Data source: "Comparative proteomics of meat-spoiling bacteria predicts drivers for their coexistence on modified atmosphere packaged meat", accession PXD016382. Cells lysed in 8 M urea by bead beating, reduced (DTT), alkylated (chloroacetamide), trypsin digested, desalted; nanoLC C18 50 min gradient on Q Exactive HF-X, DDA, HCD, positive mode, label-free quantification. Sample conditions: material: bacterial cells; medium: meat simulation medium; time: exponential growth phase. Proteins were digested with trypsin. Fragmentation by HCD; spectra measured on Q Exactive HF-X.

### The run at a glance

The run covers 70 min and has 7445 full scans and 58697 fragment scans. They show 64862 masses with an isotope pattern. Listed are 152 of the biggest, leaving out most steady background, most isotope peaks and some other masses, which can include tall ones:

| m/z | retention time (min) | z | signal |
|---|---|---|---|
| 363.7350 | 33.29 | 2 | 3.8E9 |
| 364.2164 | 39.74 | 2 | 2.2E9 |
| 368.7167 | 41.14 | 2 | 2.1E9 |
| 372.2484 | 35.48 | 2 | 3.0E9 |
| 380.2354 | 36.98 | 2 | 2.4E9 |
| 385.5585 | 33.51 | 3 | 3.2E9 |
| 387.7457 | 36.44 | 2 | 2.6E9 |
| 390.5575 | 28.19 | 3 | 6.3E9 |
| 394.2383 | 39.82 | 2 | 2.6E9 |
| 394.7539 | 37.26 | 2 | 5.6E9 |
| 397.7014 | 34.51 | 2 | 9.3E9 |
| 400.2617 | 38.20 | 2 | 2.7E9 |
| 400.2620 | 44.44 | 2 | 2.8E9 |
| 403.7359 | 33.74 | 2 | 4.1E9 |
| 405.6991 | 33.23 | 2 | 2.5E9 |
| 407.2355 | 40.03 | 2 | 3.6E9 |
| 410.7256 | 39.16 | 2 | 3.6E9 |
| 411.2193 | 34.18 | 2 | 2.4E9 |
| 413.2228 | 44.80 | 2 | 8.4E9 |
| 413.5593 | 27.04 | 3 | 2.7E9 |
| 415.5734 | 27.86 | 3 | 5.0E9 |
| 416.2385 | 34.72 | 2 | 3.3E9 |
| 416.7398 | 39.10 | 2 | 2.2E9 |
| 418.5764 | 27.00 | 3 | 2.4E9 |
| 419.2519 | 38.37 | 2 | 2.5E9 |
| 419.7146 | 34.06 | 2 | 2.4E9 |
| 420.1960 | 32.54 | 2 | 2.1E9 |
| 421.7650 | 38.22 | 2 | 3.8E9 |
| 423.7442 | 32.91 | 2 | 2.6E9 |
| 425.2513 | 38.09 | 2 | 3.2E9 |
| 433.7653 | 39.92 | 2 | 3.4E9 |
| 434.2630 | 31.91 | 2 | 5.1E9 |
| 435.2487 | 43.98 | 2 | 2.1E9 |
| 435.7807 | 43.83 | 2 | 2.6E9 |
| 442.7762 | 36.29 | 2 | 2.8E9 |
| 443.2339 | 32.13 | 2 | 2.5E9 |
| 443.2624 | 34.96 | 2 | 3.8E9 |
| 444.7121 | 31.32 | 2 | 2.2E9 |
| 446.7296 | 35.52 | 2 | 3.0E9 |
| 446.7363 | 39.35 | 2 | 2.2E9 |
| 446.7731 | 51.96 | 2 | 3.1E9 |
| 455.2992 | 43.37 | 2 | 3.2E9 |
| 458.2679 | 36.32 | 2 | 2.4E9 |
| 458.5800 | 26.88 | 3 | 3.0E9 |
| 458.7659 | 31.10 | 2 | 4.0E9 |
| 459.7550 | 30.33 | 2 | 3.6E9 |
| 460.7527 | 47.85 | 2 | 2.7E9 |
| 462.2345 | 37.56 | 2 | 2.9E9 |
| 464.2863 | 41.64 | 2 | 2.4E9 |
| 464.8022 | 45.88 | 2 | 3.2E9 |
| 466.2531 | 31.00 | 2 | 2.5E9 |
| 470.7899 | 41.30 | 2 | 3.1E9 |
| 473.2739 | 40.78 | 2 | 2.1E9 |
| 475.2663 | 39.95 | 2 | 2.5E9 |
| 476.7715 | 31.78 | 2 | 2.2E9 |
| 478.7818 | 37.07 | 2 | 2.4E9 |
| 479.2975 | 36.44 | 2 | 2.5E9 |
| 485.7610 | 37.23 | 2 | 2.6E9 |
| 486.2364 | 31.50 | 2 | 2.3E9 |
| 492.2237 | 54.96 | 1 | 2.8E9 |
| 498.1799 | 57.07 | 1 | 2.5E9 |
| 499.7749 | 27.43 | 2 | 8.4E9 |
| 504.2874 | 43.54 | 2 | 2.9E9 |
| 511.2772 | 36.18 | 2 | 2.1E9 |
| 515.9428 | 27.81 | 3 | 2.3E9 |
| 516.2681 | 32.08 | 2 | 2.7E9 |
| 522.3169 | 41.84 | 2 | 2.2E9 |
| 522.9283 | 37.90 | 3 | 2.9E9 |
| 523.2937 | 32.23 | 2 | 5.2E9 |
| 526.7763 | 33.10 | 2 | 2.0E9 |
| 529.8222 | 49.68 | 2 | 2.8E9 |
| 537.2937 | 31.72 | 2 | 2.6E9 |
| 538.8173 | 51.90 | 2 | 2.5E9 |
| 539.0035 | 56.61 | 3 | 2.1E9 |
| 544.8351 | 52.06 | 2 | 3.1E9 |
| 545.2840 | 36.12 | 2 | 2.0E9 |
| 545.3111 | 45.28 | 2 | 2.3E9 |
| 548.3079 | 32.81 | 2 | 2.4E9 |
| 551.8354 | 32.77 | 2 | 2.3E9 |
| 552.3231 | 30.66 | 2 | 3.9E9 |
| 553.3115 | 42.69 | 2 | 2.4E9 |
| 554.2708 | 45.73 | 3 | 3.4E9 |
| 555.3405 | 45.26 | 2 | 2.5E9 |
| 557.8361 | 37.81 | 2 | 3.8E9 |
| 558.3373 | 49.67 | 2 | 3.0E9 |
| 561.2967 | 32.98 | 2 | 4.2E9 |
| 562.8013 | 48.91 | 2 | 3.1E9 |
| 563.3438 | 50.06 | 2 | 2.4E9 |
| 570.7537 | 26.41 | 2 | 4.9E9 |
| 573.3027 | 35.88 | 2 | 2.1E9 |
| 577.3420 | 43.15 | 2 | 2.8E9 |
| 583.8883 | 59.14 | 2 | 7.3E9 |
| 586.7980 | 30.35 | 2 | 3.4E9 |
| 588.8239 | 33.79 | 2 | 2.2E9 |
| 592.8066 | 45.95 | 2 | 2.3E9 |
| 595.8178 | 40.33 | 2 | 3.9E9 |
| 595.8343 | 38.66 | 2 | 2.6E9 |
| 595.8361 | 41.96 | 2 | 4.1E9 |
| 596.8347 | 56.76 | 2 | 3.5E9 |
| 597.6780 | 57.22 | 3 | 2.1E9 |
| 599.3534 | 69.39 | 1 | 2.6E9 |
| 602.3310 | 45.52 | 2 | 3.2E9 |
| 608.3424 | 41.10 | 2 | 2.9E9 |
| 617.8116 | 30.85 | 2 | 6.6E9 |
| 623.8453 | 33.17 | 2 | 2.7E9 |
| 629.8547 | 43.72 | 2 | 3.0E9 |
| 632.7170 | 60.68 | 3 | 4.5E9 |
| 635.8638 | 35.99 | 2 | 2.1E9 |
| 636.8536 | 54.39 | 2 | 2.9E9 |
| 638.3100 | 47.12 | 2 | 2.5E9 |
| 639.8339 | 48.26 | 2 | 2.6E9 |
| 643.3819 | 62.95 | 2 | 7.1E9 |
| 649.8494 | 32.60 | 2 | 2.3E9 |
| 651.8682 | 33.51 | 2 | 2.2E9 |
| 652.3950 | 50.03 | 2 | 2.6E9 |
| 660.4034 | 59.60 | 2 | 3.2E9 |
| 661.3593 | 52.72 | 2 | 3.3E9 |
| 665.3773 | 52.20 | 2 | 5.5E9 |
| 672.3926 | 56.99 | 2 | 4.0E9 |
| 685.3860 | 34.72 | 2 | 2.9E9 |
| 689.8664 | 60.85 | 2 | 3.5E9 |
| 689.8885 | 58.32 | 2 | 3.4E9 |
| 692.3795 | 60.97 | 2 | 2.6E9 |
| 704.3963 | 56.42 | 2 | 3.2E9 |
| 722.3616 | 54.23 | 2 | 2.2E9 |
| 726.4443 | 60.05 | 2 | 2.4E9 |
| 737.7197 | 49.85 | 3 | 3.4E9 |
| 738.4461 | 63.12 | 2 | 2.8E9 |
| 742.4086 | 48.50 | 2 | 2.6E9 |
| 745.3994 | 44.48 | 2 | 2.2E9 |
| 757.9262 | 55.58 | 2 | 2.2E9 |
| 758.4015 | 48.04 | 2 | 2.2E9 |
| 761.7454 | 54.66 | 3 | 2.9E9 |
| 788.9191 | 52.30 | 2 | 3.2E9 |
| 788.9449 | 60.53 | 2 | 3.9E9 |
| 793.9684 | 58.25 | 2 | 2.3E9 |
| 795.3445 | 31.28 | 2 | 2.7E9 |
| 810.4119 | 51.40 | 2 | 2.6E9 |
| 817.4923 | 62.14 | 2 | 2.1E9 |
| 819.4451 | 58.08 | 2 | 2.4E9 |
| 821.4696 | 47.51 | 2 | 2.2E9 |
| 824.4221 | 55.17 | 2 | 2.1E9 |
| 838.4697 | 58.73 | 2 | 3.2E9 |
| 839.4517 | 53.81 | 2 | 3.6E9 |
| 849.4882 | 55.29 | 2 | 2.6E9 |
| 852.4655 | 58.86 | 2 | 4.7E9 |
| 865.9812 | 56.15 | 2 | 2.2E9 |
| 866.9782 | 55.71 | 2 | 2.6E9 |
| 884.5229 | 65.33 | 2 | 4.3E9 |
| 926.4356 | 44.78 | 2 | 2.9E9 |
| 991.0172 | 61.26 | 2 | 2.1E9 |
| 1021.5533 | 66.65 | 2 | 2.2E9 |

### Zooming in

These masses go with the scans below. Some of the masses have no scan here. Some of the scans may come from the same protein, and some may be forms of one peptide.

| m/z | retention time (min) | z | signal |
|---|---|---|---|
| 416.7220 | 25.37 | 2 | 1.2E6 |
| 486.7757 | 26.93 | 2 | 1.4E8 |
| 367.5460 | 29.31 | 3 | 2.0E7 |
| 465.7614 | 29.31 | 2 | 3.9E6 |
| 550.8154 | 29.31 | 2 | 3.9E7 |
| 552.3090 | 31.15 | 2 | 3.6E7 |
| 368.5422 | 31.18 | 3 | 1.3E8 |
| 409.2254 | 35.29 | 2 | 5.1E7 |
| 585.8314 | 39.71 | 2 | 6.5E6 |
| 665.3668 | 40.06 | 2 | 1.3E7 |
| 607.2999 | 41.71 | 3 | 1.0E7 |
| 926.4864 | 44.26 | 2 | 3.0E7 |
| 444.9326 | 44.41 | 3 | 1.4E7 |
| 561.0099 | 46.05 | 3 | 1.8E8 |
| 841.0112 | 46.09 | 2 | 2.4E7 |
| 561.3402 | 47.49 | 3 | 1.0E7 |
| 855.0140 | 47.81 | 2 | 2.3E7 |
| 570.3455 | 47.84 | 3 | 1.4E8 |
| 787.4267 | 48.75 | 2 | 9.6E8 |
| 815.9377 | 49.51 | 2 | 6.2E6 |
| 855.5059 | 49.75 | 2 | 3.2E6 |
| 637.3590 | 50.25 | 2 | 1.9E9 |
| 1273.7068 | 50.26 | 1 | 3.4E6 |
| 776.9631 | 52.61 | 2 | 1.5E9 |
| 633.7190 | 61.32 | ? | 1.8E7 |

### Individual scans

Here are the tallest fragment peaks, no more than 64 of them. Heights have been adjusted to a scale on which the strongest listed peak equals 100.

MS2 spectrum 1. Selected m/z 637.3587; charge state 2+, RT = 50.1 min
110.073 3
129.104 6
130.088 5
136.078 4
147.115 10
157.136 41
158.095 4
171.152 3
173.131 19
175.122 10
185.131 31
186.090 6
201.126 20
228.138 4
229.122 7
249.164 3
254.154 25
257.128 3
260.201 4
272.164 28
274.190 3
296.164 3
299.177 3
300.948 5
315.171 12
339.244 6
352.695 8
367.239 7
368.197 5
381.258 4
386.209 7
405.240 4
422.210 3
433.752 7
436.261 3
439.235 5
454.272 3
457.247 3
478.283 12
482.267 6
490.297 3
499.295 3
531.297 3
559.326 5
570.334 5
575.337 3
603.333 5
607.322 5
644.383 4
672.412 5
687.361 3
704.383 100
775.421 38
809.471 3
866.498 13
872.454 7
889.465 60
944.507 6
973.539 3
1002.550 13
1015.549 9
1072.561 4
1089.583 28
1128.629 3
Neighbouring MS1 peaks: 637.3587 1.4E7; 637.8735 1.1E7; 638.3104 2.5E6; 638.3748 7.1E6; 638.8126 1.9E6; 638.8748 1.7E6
Ranking:
* ALSLNAPEGFVR [high, 99%]
Assignments:
m/z 157.136: a2
m/z 158.095: y1-NH3
m/z 173.131: internal LS-CO
m/z 175.122: y1
m/z 185.131: b2
m/z 186.090: internal NA
m/z 201.126: internal LS
m/z 228.138: internal LN
m/z 254.154: b3-H2O
m/z 272.164: b3
m/z 274.190: y2
m/z 299.177: internal LNA
m/z 315.171: internal SLN
m/z 352.695: y6++
m/z 367.239: b4-H2O
m/z 386.209: internal SLNA
m/z 478.283: y4
m/z 482.267: b5-NH3
m/z 499.295: b5
m/z 570.334: b6
m/z 607.322: y5
m/z 687.361: y6-NH3
m/z 704.383: y6
m/z 775.421: y7
m/z 889.465: y8
m/z 1002.550: y9
m/z 1072.561: y10-NH3
m/z 1089.583: y10

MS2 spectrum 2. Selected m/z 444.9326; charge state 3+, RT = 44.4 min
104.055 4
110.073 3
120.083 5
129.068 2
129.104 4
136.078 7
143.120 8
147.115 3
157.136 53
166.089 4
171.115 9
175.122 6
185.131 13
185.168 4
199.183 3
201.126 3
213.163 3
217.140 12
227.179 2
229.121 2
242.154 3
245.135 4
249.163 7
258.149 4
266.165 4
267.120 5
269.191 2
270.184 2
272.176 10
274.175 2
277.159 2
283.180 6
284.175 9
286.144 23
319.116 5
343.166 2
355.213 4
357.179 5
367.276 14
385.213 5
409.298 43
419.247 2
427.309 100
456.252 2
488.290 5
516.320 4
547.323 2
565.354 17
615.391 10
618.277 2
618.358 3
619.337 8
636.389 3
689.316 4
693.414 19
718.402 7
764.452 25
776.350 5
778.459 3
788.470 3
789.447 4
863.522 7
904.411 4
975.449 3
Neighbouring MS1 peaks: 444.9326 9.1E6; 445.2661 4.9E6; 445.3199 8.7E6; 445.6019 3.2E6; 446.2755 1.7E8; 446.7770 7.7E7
Ranking:
* AIGDIVAGAPLAHK [high, 99%]
Assignments:
m/z 110.073: immonium H
m/z 129.104: y1-H2O
m/z 147.115: y1
m/z 157.136: a2
m/z 185.131: b2
m/z 242.154: b3
m/z 266.165: y2-H2O
m/z 283.180: y5++
m/z 284.175: y2
m/z 286.144: internal IGD
m/z 355.213: y3
m/z 357.179: b4
m/z 385.213: internal GDIV
m/z 419.247: internal PLAH
m/z 565.354: y5
m/z 636.389: y6
m/z 693.414: y7
m/z 764.452: y8
m/z 863.522: y9

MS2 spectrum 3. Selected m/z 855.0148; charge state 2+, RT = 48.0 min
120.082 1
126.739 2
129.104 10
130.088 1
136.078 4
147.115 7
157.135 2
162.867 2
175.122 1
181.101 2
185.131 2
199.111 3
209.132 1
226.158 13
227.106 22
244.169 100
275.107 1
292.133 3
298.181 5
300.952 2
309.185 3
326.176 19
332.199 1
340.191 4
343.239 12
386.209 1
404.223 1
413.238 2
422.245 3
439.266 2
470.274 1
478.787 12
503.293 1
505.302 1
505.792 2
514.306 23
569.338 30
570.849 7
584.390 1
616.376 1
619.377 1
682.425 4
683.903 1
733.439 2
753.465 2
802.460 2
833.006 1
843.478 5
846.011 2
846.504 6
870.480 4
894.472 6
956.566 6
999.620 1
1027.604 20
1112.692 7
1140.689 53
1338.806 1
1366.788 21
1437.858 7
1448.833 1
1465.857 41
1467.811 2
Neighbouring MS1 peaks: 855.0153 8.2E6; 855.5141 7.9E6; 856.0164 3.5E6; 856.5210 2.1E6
Ranking:
* RVLNSTTALALPEVPK [high, 99%]
Assignments:
m/z 129.104: y1-H2O
m/z 130.088: y1-NH3
m/z 147.115: y1
m/z 157.135: internal AL-CO
m/z 185.131: internal AL
m/z 199.111: internal PE-CO
m/z 226.158: y2-H2O
m/z 227.106: internal PE
m/z 244.169: y2
m/z 326.176: internal PEV
m/z 340.191: internal LPE
m/z 343.239: y3
m/z 413.238: b8-H2O++
m/z 422.245: b8++
m/z 470.274: b9-NH3++
m/z 478.787: b9++
m/z 505.302: b10-H2O++
m/z 505.792: b10-NH3++
m/z 514.306: b10++
m/z 569.338: y5
m/z 570.849: b11++
m/z 619.377: b12++
m/z 682.425: y6
m/z 683.903: b13++
m/z 733.439: b14++
m/z 753.465: y7
m/z 843.478: b8
m/z 846.011: parent-H2O++
m/z 846.504: parent-NH3++
m/z 956.566: b9
m/z 1027.604: b10
m/z 1112.692: a11
m/z 1140.689: b11
m/z 1366.788: b13
m/z 1437.858: a14
m/z 1448.833: b14-NH3
m/z 1465.857: b14
Another precursor seems to contribute: YQEEQEVWLVEQK, charge 2, m/z 854.43; its peaks: b2 292.133, y3 404.223, y4 503.293, y5 616.376, y6 802.460

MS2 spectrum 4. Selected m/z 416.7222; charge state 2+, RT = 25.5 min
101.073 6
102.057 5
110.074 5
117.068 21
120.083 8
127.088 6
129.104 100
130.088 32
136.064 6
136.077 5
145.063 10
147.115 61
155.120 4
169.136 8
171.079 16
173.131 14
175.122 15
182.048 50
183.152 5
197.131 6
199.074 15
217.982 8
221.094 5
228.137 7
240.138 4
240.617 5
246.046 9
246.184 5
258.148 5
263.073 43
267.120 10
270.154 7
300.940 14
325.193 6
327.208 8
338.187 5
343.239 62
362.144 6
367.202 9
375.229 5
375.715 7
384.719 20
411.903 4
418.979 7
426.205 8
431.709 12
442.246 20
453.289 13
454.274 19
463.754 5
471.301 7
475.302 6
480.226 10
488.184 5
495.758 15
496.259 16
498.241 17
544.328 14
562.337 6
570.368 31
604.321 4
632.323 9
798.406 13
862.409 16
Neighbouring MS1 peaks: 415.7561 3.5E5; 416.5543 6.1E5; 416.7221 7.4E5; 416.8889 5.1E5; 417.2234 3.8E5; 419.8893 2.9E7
Ranking:
* DM(ox)VQPVK [high, 99%]
Assignments:
m/z 101.073: immonium Q
m/z 129.104: y1-H2O
m/z 130.088: y1-NH3
m/z 147.115: y1
m/z 199.074: b2-CH4SO
m/z 246.184: y2
m/z 263.073: b2
m/z 325.193: internal VQP
m/z 343.239: y3
m/z 362.144: b3
m/z 384.719: parent-CH4SO++
m/z 426.205: b4-CH4SO
m/z 453.289: y4-H2O
m/z 454.274: y4-NH3
m/z 471.301: y4
m/z 570.368: y5

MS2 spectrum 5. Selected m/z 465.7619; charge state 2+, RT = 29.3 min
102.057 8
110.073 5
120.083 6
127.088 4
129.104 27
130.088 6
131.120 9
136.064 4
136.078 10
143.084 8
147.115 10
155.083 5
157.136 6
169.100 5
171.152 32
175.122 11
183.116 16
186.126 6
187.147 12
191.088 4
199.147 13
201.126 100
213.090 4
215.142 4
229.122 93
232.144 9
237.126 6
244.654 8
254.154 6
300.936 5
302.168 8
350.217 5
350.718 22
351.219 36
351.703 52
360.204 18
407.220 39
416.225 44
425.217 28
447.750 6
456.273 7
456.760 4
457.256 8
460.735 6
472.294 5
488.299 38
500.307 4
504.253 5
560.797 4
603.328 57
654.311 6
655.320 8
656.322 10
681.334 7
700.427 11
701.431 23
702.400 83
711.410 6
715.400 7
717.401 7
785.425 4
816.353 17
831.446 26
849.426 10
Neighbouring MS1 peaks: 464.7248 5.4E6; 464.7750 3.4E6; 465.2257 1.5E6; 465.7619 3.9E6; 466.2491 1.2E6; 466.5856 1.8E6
Ranking:
* VEVDKQGR [high, 99%]
Assignments:
m/z 102.057: immonium E
m/z 175.122: y1
m/z 201.126: a2
m/z 229.122: b2
m/z 232.144: y2
m/z 244.654: y4++
m/z 302.168: y5++
m/z 351.703: y6++
m/z 360.204: y3
m/z 407.220: y7-H2O++
m/z 416.225: y7++
m/z 456.760: parent-H2O++
m/z 488.299: y4
m/z 603.328: y5
m/z 702.400: y6
m/z 831.446: y7

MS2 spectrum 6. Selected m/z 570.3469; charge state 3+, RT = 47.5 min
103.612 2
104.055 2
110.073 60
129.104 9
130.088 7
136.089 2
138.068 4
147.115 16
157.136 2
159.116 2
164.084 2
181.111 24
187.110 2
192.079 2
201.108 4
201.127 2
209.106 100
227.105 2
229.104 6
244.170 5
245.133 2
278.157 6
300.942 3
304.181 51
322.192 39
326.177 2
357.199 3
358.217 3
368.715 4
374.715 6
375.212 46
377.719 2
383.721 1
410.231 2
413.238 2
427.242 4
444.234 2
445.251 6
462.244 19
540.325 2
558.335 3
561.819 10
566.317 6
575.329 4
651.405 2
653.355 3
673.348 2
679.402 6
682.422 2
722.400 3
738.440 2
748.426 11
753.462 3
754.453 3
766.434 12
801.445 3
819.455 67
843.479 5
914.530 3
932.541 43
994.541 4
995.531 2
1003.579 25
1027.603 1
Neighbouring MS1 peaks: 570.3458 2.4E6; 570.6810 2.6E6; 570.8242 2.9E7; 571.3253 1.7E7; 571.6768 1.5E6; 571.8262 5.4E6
Same neutral mass as scan 3, at another charge and at about the same time. Recurring here: scan 3's b8, b10, y1, y2, y6 and y7.
Ranking:
* RVLNSTTALALPEVPK [fairly high, 90%]
Assignments:
m/z 129.104: y1-H2O
m/z 130.088: y1-NH3
m/z 147.115: y1
m/z 244.170: y2
m/z 377.719: b7-H2O++
m/z 413.238: b8-H2O++
m/z 682.422: y6
m/z 753.462: y7
m/z 843.479: b8
m/z 1027.603: b10
Another precursor seems to contribute: HALPFLSPMK, charge 2, m/z 570.82; its peaks: b2 209.106, y2 278.157, b3 322.192, y3 375.212, y4 462.244, b5 566.317, y5 575.329, b6 679.402, y6 722.400, b7 766.434, y7 819.455, y8 932.541, y9 1003.579

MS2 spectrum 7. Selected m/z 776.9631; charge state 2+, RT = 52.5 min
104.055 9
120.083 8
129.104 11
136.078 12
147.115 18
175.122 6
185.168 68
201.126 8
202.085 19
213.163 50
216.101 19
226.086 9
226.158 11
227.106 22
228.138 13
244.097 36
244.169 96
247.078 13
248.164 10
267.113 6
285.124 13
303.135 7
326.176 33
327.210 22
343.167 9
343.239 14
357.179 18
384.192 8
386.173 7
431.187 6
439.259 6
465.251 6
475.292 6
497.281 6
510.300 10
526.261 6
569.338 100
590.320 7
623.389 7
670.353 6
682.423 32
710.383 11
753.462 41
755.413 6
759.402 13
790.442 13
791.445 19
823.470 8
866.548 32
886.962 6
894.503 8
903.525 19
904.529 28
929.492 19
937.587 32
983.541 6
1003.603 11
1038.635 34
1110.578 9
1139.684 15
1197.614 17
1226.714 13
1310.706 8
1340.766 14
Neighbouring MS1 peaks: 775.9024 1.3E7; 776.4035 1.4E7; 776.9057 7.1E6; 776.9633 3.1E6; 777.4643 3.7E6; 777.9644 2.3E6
Relative to scan 3, the neutral mass is about 156.10 Da lighter. The peaks in common include that scan's y1, y2, y3, y5, y6 and y7.
Ranking:
* VLNSTTALALPEVPK [high, 99%]
Assignments:
m/z 129.104: y1-H2O
m/z 147.115: y1
m/z 185.168: a2
m/z 202.085: internal NS
m/z 213.163: b2
m/z 226.158: y2-H2O
m/z 227.106: internal PE
m/z 228.138: internal LN
m/z 244.169: y2
m/z 285.124: internal NST-H2O
m/z 303.135: internal NST
m/z 326.176: internal PEV
m/z 327.210: b3
m/z 343.239: y3
m/z 439.259: internal LPEV
m/z 497.281: b5-H2O
m/z 569.338: y5
m/z 670.353: b7-NH3
m/z 682.423: y6
m/z 753.462: y7
m/z 866.548: y8
m/z 937.587: y9
m/z 1038.635: y10
m/z 1139.684: y11
m/z 1226.714: y12
m/z 1340.766: y13
Another precursor seems to contribute: NELSSEAITTFVDK, charge 2, m/z 777.40; its peaks: b2 244.097, b3 357.179, y6 710.383, y7 823.470, y8 894.503, y10 1110.578, y11 1197.614, y12 1310.706

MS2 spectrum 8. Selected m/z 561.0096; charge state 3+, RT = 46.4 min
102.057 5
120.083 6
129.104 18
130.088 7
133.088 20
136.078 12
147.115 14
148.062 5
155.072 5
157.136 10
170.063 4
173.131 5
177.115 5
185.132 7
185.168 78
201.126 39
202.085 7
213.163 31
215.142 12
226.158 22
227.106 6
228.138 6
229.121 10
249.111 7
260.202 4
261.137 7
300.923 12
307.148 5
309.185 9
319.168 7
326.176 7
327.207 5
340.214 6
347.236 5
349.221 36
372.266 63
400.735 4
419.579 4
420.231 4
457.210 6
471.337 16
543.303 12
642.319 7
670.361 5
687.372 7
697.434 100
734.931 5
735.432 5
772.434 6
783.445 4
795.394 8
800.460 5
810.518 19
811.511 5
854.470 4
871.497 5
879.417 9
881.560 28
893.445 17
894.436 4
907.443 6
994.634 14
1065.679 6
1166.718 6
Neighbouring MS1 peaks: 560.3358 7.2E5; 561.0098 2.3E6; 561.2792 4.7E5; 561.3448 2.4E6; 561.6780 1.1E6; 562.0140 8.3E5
Compared with scan 7, this peptide measures about 128.10 Da heavier. Recurring here: scan 7's b2, b3 and y1. Shifted by that mass: scan 7's y2 to 372.266 (y3 here), y3 to 471.337 (y4 here), y5 to 697.434 (y6 here), y6 to 810.518 (y7 here), y7 to 881.560 (y8 here).
Ranking:
* VLNSTTALALPEVPKK [high, 99%]
Assignments:
m/z 102.057: immonium E
m/z 129.104: y1-H2O
m/z 130.088: y1-NH3
m/z 147.115: y1
m/z 157.136: internal AL-CO
m/z 185.132: internal AL
m/z 185.168: a2
m/z 201.126: internal EV-CO
m/z 202.085: internal NS
m/z 213.163: b2
m/z 226.158: internal PK
m/z 227.106: internal PE
m/z 228.138: internal LN
m/z 229.121: internal EV
m/z 326.176: internal PEV
m/z 327.207: b3
m/z 340.214: y6-H2O++
m/z 349.221: y6++
m/z 372.266: y3
m/z 471.337: y4
m/z 687.372: b7
m/z 697.434: y6
m/z 734.931: y14++
m/z 735.432: y14++ iso1
m/z 800.460: b8
m/z 810.518: y7
m/z 854.470: b9-NH3
m/z 871.497: b9
m/z 881.560: y8
m/z 994.634: y9
m/z 1065.679: y10
m/z 1166.718: y11

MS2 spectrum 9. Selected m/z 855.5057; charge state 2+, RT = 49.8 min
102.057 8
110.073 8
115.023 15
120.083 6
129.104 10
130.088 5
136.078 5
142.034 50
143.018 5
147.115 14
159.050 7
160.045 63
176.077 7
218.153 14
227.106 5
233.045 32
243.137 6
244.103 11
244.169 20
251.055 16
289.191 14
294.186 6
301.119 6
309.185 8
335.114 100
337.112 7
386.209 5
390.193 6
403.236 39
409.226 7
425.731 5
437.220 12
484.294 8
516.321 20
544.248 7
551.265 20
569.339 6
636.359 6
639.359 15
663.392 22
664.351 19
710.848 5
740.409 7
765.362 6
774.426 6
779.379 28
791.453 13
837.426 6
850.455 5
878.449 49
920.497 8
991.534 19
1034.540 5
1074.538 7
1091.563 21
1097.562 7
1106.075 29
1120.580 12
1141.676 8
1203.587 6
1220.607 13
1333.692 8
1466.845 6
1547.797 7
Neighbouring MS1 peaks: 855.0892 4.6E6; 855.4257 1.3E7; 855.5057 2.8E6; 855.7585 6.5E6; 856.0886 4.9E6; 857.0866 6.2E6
Relative to scan 3, this peptide measures about 0.98 Da heavier. Shared peaks include that scan's y1, y2 and y5. Shifted by that mass: that scan's b11 to 1141.676, b14 to 1466.845.
Ranking:
* RVLN(deam)STTALALPEVPK [low, 60%]
Assignments:
m/z 102.057: immonium E
m/z 129.104: y1-H2O
m/z 130.088: y1-NH3
m/z 147.115: y1
m/z 244.169: y2
m/z 484.294: b4
m/z 569.339: y5
m/z 1141.676: b11
m/z 1466.845: b14

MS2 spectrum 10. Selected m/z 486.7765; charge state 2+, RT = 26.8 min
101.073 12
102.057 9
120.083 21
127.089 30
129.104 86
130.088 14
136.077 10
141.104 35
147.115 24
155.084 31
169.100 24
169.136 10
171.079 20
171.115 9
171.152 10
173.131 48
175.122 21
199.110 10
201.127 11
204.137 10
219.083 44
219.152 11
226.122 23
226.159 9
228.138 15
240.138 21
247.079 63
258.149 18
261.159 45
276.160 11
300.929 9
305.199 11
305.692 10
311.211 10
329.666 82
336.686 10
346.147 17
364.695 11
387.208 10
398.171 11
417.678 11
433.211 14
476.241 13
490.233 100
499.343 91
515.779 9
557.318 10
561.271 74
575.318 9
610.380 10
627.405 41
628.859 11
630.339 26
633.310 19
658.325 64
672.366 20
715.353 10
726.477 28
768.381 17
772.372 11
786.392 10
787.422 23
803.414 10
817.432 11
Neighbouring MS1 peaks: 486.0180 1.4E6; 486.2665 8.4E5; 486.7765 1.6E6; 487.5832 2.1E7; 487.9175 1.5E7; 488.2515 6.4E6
Ranking:
* DMVQPVKR [fairly high, 95%]
Assignments:
m/z 101.073: immonium Q
m/z 175.122: y1
m/z 219.083: a2
m/z 247.079: b2
m/z 305.692: y5-NH3++
m/z 346.147: b3
m/z 499.343: y4
m/z 610.380: y5-NH3
m/z 627.405: y5
m/z 726.477: y6

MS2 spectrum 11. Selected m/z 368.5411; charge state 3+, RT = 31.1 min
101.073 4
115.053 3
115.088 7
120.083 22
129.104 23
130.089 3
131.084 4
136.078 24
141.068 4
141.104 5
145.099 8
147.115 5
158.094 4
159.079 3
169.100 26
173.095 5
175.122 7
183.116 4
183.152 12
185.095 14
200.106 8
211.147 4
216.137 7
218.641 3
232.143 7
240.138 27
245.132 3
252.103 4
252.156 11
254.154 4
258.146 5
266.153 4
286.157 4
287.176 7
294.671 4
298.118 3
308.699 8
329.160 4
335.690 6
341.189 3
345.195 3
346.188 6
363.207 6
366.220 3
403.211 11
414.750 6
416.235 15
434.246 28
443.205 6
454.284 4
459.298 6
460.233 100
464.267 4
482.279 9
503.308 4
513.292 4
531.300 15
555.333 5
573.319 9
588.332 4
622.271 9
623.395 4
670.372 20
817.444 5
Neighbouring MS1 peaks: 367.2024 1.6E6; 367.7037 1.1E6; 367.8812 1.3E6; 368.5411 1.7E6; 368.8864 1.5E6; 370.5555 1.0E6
Ranking:
* ASKFPLGGNGR [high, 99%]
Assignments:
m/z 115.053: internal GG
m/z 120.083: immonium F
m/z 131.084: a2
m/z 141.068: b2-H2O
m/z 158.094: y1-NH3
m/z 159.079: b2
m/z 175.122: y1
m/z 183.152: internal PL-CO
m/z 211.147: internal PL
m/z 216.137: internal SK
m/z 232.143: y2
m/z 245.132: internal FP
m/z 266.153: b5++
m/z 287.176: b3
m/z 329.160: y3-NH3
m/z 335.690: y7++
m/z 345.195: internal SKF-H2O
m/z 346.188: y3
m/z 363.207: internal SKF
m/z 403.211: y4
m/z 416.235: b4-H2O
m/z 434.246: b4
m/z 443.205: y5-NH3
m/z 460.233: y5
m/z 503.308: a5
m/z 513.292: b5-H2O
m/z 531.300: b5
m/z 573.319: y6
m/z 670.372: y7
m/z 817.444: y8

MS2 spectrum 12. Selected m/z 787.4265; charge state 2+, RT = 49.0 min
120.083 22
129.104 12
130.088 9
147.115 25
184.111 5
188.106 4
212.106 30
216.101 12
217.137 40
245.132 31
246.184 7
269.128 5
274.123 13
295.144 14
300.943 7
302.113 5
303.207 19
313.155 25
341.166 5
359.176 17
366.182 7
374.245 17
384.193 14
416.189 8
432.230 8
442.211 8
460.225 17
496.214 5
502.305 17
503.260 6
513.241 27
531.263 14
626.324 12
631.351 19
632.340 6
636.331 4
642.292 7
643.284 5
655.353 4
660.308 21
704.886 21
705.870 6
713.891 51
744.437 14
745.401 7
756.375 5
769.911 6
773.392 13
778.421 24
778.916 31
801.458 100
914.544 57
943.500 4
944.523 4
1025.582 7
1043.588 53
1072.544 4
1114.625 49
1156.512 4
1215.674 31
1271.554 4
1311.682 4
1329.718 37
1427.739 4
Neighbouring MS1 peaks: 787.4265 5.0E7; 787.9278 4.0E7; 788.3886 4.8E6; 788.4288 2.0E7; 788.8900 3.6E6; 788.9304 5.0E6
Ranking:
* FPNTAEIGLEQAGVK [high, 99%]
Assignments:
m/z 120.083: immonium F
m/z 129.104: y1-H2O
m/z 130.088: y1-NH3
m/z 147.115: y1
m/z 184.111: internal PN-CO
m/z 188.106: internal NT-CO
m/z 212.106: internal PN
m/z 216.101: internal NT
m/z 217.137: a2
m/z 245.132: b2
m/z 246.184: y2
m/z 295.144: internal PNT-H2O
m/z 303.207: y3
m/z 313.155: internal PNT
m/z 341.166: b3-H2O
m/z 359.176: b3
m/z 374.245: y4
m/z 384.193: internal PNTA
m/z 432.230: a4
m/z 442.211: b4-H2O
m/z 460.225: b4
m/z 502.305: y5
m/z 513.241: internal PNTAE
m/z 531.263: b5
m/z 626.324: internal PNTAEI
m/z 631.351: y6
m/z 642.292: b6-H2O
m/z 643.284: b6-NH3
m/z 660.308: b6
m/z 704.886: y14-H2O++
m/z 713.891: y14++
m/z 744.437: y7
m/z 745.401: a7
m/z 773.392: b7
m/z 778.421: parent-H2O++
m/z 778.916: parent-NH3++
m/z 801.458: y8
m/z 914.544: y9
m/z 943.500: b9
m/z 1025.582: y10-H2O
m/z 1043.588: y10
m/z 1072.544: b10
m/z 1114.625: y11
m/z 1215.674: y12
m/z 1329.718: y13
m/z 1427.739: b14

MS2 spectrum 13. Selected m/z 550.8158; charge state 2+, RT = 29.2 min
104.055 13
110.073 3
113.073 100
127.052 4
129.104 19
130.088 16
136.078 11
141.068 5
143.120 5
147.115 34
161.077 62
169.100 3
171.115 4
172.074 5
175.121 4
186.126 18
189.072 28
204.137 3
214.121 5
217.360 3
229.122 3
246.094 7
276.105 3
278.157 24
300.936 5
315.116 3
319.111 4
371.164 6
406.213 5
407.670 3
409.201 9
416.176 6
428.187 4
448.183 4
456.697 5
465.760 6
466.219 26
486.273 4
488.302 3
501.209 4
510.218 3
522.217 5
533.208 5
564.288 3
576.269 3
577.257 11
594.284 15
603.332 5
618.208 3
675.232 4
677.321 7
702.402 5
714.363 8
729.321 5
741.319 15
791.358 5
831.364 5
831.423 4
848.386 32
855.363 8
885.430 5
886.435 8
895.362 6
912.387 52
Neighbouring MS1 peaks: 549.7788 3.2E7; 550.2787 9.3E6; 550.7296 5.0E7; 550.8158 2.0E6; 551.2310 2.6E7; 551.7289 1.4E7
Compared with scan 5, the neutral mass is about 170.11 Da heavier. The two peak together, so the shorter may have broken off the longer in the ion source. The peaks in common include scan 5's y1, y4, y5 and y6.
Ranking:
* GLVEVDKQGR [fairly high, 90%]
Assignments:
m/z 143.120: a2
m/z 171.115: b2
m/z 175.121: y1
m/z 465.760: y8++
m/z 488.302: y4
m/z 603.332: y5
m/z 702.402: y6

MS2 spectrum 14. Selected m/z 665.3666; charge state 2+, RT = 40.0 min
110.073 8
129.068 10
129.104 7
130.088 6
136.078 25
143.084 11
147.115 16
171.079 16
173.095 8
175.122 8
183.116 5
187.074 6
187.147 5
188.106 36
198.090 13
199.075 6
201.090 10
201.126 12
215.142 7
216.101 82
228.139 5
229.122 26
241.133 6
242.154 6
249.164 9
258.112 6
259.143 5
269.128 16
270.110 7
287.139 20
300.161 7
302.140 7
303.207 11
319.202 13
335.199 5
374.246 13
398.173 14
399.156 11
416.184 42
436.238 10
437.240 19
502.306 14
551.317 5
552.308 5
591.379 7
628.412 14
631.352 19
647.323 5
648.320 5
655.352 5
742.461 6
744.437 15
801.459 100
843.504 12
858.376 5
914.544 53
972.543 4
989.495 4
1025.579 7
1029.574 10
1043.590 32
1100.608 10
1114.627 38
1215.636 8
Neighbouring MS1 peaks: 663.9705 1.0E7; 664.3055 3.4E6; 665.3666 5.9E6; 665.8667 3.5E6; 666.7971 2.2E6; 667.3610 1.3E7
Compared with scan 12, this peptide measures about 244.12 Da lighter. The peaks in common include that scan's y4, y5, y6, y7, y8, y9, y10 and y11. Moved by the same mass: scan 12's b4 to 216.101 (b2 here), b5 to 287.139 (b3 here), b6 to 416.184 (b4 here).
Ranking:
* NTAEIGLEQAGVK [high, 99%]
Assignments:
m/z 129.068: internal AG
m/z 129.104: y1-H2O
m/z 130.088: y1-NH3
m/z 147.115: y1
m/z 173.095: internal TA
m/z 188.106: a2
m/z 198.090: b2-H2O
m/z 199.075: b2-NH3
m/z 201.090: internal AE
m/z 216.101: b2
m/z 228.139: internal AGV
m/z 258.112: internal EQ
m/z 259.143: a3
m/z 269.128: b3-H2O
m/z 270.110: b3-NH3
m/z 287.139: b3
m/z 300.161: internal EIG
m/z 302.140: internal TAE
m/z 303.207: y3
m/z 374.246: y4
m/z 398.173: b4-H2O
m/z 399.156: b4-NH3
m/z 416.184: b4
m/z 502.306: y5
m/z 631.352: y6
m/z 744.437: y7
m/z 801.459: y8
m/z 914.544: y9
m/z 1025.579: y10-H2O
m/z 1043.590: y10
m/z 1114.627: y11

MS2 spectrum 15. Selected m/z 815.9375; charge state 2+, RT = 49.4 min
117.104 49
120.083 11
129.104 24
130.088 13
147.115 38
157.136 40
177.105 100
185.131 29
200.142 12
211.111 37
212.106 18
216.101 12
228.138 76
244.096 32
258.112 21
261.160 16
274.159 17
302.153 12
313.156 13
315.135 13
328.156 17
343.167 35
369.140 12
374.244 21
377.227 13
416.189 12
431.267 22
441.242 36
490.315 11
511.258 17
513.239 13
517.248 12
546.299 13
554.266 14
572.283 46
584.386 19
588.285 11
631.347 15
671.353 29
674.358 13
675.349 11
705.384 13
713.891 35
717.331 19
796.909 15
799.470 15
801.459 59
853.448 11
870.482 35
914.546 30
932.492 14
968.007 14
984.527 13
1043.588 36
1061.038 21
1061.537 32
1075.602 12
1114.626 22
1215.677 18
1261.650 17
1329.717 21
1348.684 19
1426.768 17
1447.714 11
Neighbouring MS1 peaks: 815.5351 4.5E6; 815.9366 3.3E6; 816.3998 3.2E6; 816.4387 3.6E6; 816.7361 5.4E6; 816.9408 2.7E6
Compared with scan 12, the neutral mass is about 57.02 Da heavier. Shared peaks include scan 12's y6, y8, y9, y10, y11, y12, y13 and y14++. Shifted by that mass: scan 12's b2 to 302.153, b4 to 517.248, b5 to 588.285, b6 to 717.331.
Ranking:
* (cam)-FPNTAEIGLEQAGVK [fairly high, 85%]
Assignments:
m/z 120.083: immonium F
m/z 129.104: y1-H2O
m/z 130.088: y1-NH3
m/z 147.115: y1
m/z 177.105: a1
m/z 228.138: internal AGV
m/z 274.159: a2
m/z 302.153: b2
m/z 313.156: internal PNT
m/z 374.244: y4
m/z 513.239: internal PNTAE
m/z 517.248: b4
m/z 588.285: b5
m/z 631.347: y6
m/z 705.384: y14-NH3++
m/z 713.891: y14++
m/z 717.331: b6
m/z 801.459: y8
m/z 914.546: y9
m/z 1043.588: y10
m/z 1114.626: y11
m/z 1215.677: y12
m/z 1329.717: y13
m/z 1426.768: y14

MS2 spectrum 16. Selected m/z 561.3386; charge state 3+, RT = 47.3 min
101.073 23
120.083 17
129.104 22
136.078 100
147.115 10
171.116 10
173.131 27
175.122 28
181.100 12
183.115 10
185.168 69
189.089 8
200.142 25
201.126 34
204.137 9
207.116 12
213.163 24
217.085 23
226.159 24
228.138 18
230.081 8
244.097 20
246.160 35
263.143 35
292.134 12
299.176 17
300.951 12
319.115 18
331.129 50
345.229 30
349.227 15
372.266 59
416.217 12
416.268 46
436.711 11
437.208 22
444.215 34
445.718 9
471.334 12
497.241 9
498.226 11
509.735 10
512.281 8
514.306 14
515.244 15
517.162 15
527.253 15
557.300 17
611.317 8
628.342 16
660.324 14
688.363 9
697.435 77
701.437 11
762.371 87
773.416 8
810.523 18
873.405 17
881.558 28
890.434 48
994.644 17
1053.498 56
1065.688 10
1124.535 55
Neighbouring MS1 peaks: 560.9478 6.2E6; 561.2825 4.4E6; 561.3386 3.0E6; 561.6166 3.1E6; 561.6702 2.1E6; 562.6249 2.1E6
Relative to scan 8, this peptide measures about 0.99 Da heavier. Recurring here: that scan's y1, y3, y4, y6, y7, y8, y9 and y10. Shifted by that mass: scan 8's b7 to 688.363.
Ranking:
* VLN(deam)STTALALPEVPKK [fairly high, 90%]
Assignments:
m/z 129.104: y1-H2O
m/z 147.115: y1
m/z 185.168: a2
m/z 213.163: b2
m/z 372.266: y3
m/z 471.334: y4
m/z 688.363: b7
m/z 697.435: y6
m/z 810.523: y7
m/z 881.558: y8
m/z 994.644: y9
m/z 1065.688: y10

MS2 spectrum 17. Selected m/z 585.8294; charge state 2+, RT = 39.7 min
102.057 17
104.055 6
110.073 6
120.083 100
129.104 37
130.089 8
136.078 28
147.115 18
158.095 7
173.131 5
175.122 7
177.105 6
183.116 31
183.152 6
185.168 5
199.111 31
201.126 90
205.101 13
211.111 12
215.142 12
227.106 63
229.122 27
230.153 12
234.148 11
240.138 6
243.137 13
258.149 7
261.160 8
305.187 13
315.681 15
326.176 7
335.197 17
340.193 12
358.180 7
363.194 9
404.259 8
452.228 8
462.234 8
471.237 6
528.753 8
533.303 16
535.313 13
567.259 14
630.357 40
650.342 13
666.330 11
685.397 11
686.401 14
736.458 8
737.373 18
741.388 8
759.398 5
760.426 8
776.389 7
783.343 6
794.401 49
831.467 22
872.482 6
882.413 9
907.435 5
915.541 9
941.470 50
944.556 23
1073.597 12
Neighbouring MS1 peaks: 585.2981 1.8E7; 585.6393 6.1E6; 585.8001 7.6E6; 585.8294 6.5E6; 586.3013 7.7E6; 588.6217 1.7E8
Ranking:
* PEIAQVGLSEK [high, 99%]
Assignments:
m/z 102.057: immonium E
m/z 129.104: y1-H2O
m/z 130.089: y1-NH3
m/z 147.115: y1
m/z 199.111: a2
m/z 227.106: b2
m/z 258.149: y2-H2O
m/z 340.193: b3
m/z 363.194: y3
m/z 533.303: y5
m/z 760.426: y7
m/z 831.467: y8
m/z 944.556: y9
m/z 1073.597: y10

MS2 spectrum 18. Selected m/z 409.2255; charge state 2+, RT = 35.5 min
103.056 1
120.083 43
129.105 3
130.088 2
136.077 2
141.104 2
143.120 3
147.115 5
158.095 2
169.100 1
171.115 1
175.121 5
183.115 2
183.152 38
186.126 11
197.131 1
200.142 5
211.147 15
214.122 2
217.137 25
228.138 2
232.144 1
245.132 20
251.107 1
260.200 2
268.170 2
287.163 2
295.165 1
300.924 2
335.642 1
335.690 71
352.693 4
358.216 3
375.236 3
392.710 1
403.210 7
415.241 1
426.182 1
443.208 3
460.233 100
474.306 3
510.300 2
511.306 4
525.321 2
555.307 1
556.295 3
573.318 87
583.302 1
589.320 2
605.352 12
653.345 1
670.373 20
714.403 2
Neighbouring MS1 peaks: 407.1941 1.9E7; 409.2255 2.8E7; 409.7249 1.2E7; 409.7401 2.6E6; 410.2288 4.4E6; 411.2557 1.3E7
Relative to scan 11, the neutral mass is about 286.17 Da lighter. Recurring here: that scan's y1, y2, y4, y5, y6, y7 and y7++. Shifted by that mass: that scan's b5 to 245.132 (b2 here).
Ranking:
* FPLGGNGR [high, 99%]
Assignments:
m/z 120.083: immonium F
m/z 143.120: internal LG-CO
m/z 158.095: y1-NH3
m/z 171.115: internal LG
m/z 175.121: y1
m/z 183.152: internal PL-CO
m/z 211.147: internal PL
m/z 217.137: a2
m/z 228.138: internal LGG
m/z 232.144: y2
m/z 245.132: b2
m/z 268.170: internal PLG
m/z 287.163: y6++
m/z 335.690: y7++
m/z 358.216: b3
m/z 403.210: y4
m/z 415.241: b4
m/z 443.208: y5-NH3
m/z 460.233: y5
m/z 556.295: y6-NH3
m/z 573.318: y6
m/z 653.345: y7-NH3
m/z 670.373: y7

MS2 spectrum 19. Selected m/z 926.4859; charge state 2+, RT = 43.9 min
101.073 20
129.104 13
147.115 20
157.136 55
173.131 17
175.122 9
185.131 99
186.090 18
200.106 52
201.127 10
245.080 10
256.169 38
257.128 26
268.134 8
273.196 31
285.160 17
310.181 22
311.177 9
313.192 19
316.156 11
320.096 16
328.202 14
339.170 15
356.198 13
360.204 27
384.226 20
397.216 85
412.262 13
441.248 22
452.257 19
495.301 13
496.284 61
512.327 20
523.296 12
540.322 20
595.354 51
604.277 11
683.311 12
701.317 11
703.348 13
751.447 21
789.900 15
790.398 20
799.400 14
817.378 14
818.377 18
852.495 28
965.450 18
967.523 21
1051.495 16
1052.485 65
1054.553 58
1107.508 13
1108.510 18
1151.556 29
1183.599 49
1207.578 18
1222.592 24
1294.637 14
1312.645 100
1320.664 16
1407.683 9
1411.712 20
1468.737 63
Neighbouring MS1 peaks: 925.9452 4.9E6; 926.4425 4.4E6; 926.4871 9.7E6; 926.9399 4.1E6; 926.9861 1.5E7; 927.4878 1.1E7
Ranking:
* ALAQGVEESDTGVVVSYK [high, 99%]
Assignments:
m/z 101.073: immonium Q
m/z 129.104: y1-H2O
m/z 147.115: y1
m/z 157.136: a2
m/z 185.131: b2
m/z 186.090: internal QG
m/z 200.106: internal AQ
m/z 256.169: b3
m/z 257.128: internal AQG
m/z 285.160: internal QGV
m/z 310.181: y2
m/z 313.192: internal LAQ
m/z 356.198: internal AQGV
m/z 384.226: b4
m/z 397.216: y3
m/z 441.248: b5
m/z 496.284: y4
m/z 512.327: a6
m/z 523.296: b6-NH3
m/z 540.322: b6
m/z 595.354: y5
m/z 751.447: y7
m/z 789.900: y15-H2O++
m/z 790.398: y15-H2O++ iso1
m/z 852.495: y8
m/z 967.523: y9
m/z 1054.553: y10
m/z 1183.599: y11
m/z 1294.637: y12-H2O
m/z 1312.645: y12
m/z 1411.712: y13
m/z 1468.737: y14

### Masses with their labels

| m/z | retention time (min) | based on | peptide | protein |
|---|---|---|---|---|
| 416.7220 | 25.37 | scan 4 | DM(ox)VQPVK | lpdA |
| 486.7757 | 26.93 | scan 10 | DMVQPVKR | lpdA |
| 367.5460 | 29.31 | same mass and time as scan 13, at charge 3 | GLVEVDKQGR | lpdA |
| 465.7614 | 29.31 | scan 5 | VEVDKQGR | lpdA |
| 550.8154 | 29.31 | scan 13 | GLVEVDKQGR | lpdA |
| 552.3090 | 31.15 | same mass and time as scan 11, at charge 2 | ASKFPLGGNGR | lpdA |
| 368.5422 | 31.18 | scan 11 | ASKFPLGGNGR | lpdA |
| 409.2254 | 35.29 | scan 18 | FPLGGNGR | lpdA |
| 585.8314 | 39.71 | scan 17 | PEIAQVGLSEK | lpdA |
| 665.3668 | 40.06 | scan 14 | NTAEIGLEQAGVK | lpdA |
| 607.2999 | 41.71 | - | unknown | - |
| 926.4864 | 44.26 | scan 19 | ALAQGVEESDTGVVVSYK | lpdA |
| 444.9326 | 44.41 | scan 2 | AIGDIVAGAPLAHK | lpdA |
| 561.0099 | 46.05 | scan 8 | VLNSTTALALPEVPKK | lpdA |
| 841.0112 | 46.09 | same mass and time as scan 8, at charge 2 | VLNSTTALALPEVPKK | lpdA |
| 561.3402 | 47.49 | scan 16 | VLN(deam)STTALALPEVPKK | lpdA |
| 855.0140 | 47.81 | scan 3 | RVLNSTTALALPEVPK | lpdA |
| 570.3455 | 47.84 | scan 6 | RVLNSTTALALPEVPK | lpdA |
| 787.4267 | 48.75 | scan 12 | FPNTAEIGLEQAGVK | lpdA |
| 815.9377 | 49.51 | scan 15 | (cam)-FPNTAEIGLEQAGVK | lpdA |
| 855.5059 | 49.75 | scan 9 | RVLN(deam)STTALALPEVPK (uncertain) | lpdA, if the peptide is right |
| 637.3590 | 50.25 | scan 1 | ALSLNAPEGFVR | lpdA |
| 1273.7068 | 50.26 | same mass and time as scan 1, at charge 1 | ALSLNAPEGFVR | lpdA |
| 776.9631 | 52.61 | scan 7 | VLNSTTALALPEVPK | lpdA |
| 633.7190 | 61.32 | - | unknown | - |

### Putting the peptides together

- Scans 1, 2, 3, 4, 5, 6, 7, 8, 10, 11, 12, 13, 14, 15, 16, 17, 18 and 19: 15 peptides of Dihydrolipoyl dehydrogenase (lpdA, A0A1D2LH46). These scans cover residues 162-178, 218-225, 238-255, 275-289, 294-303, 311-324, 356-366 and 377-399 of its 467 residues. Scan 9 may belong here too.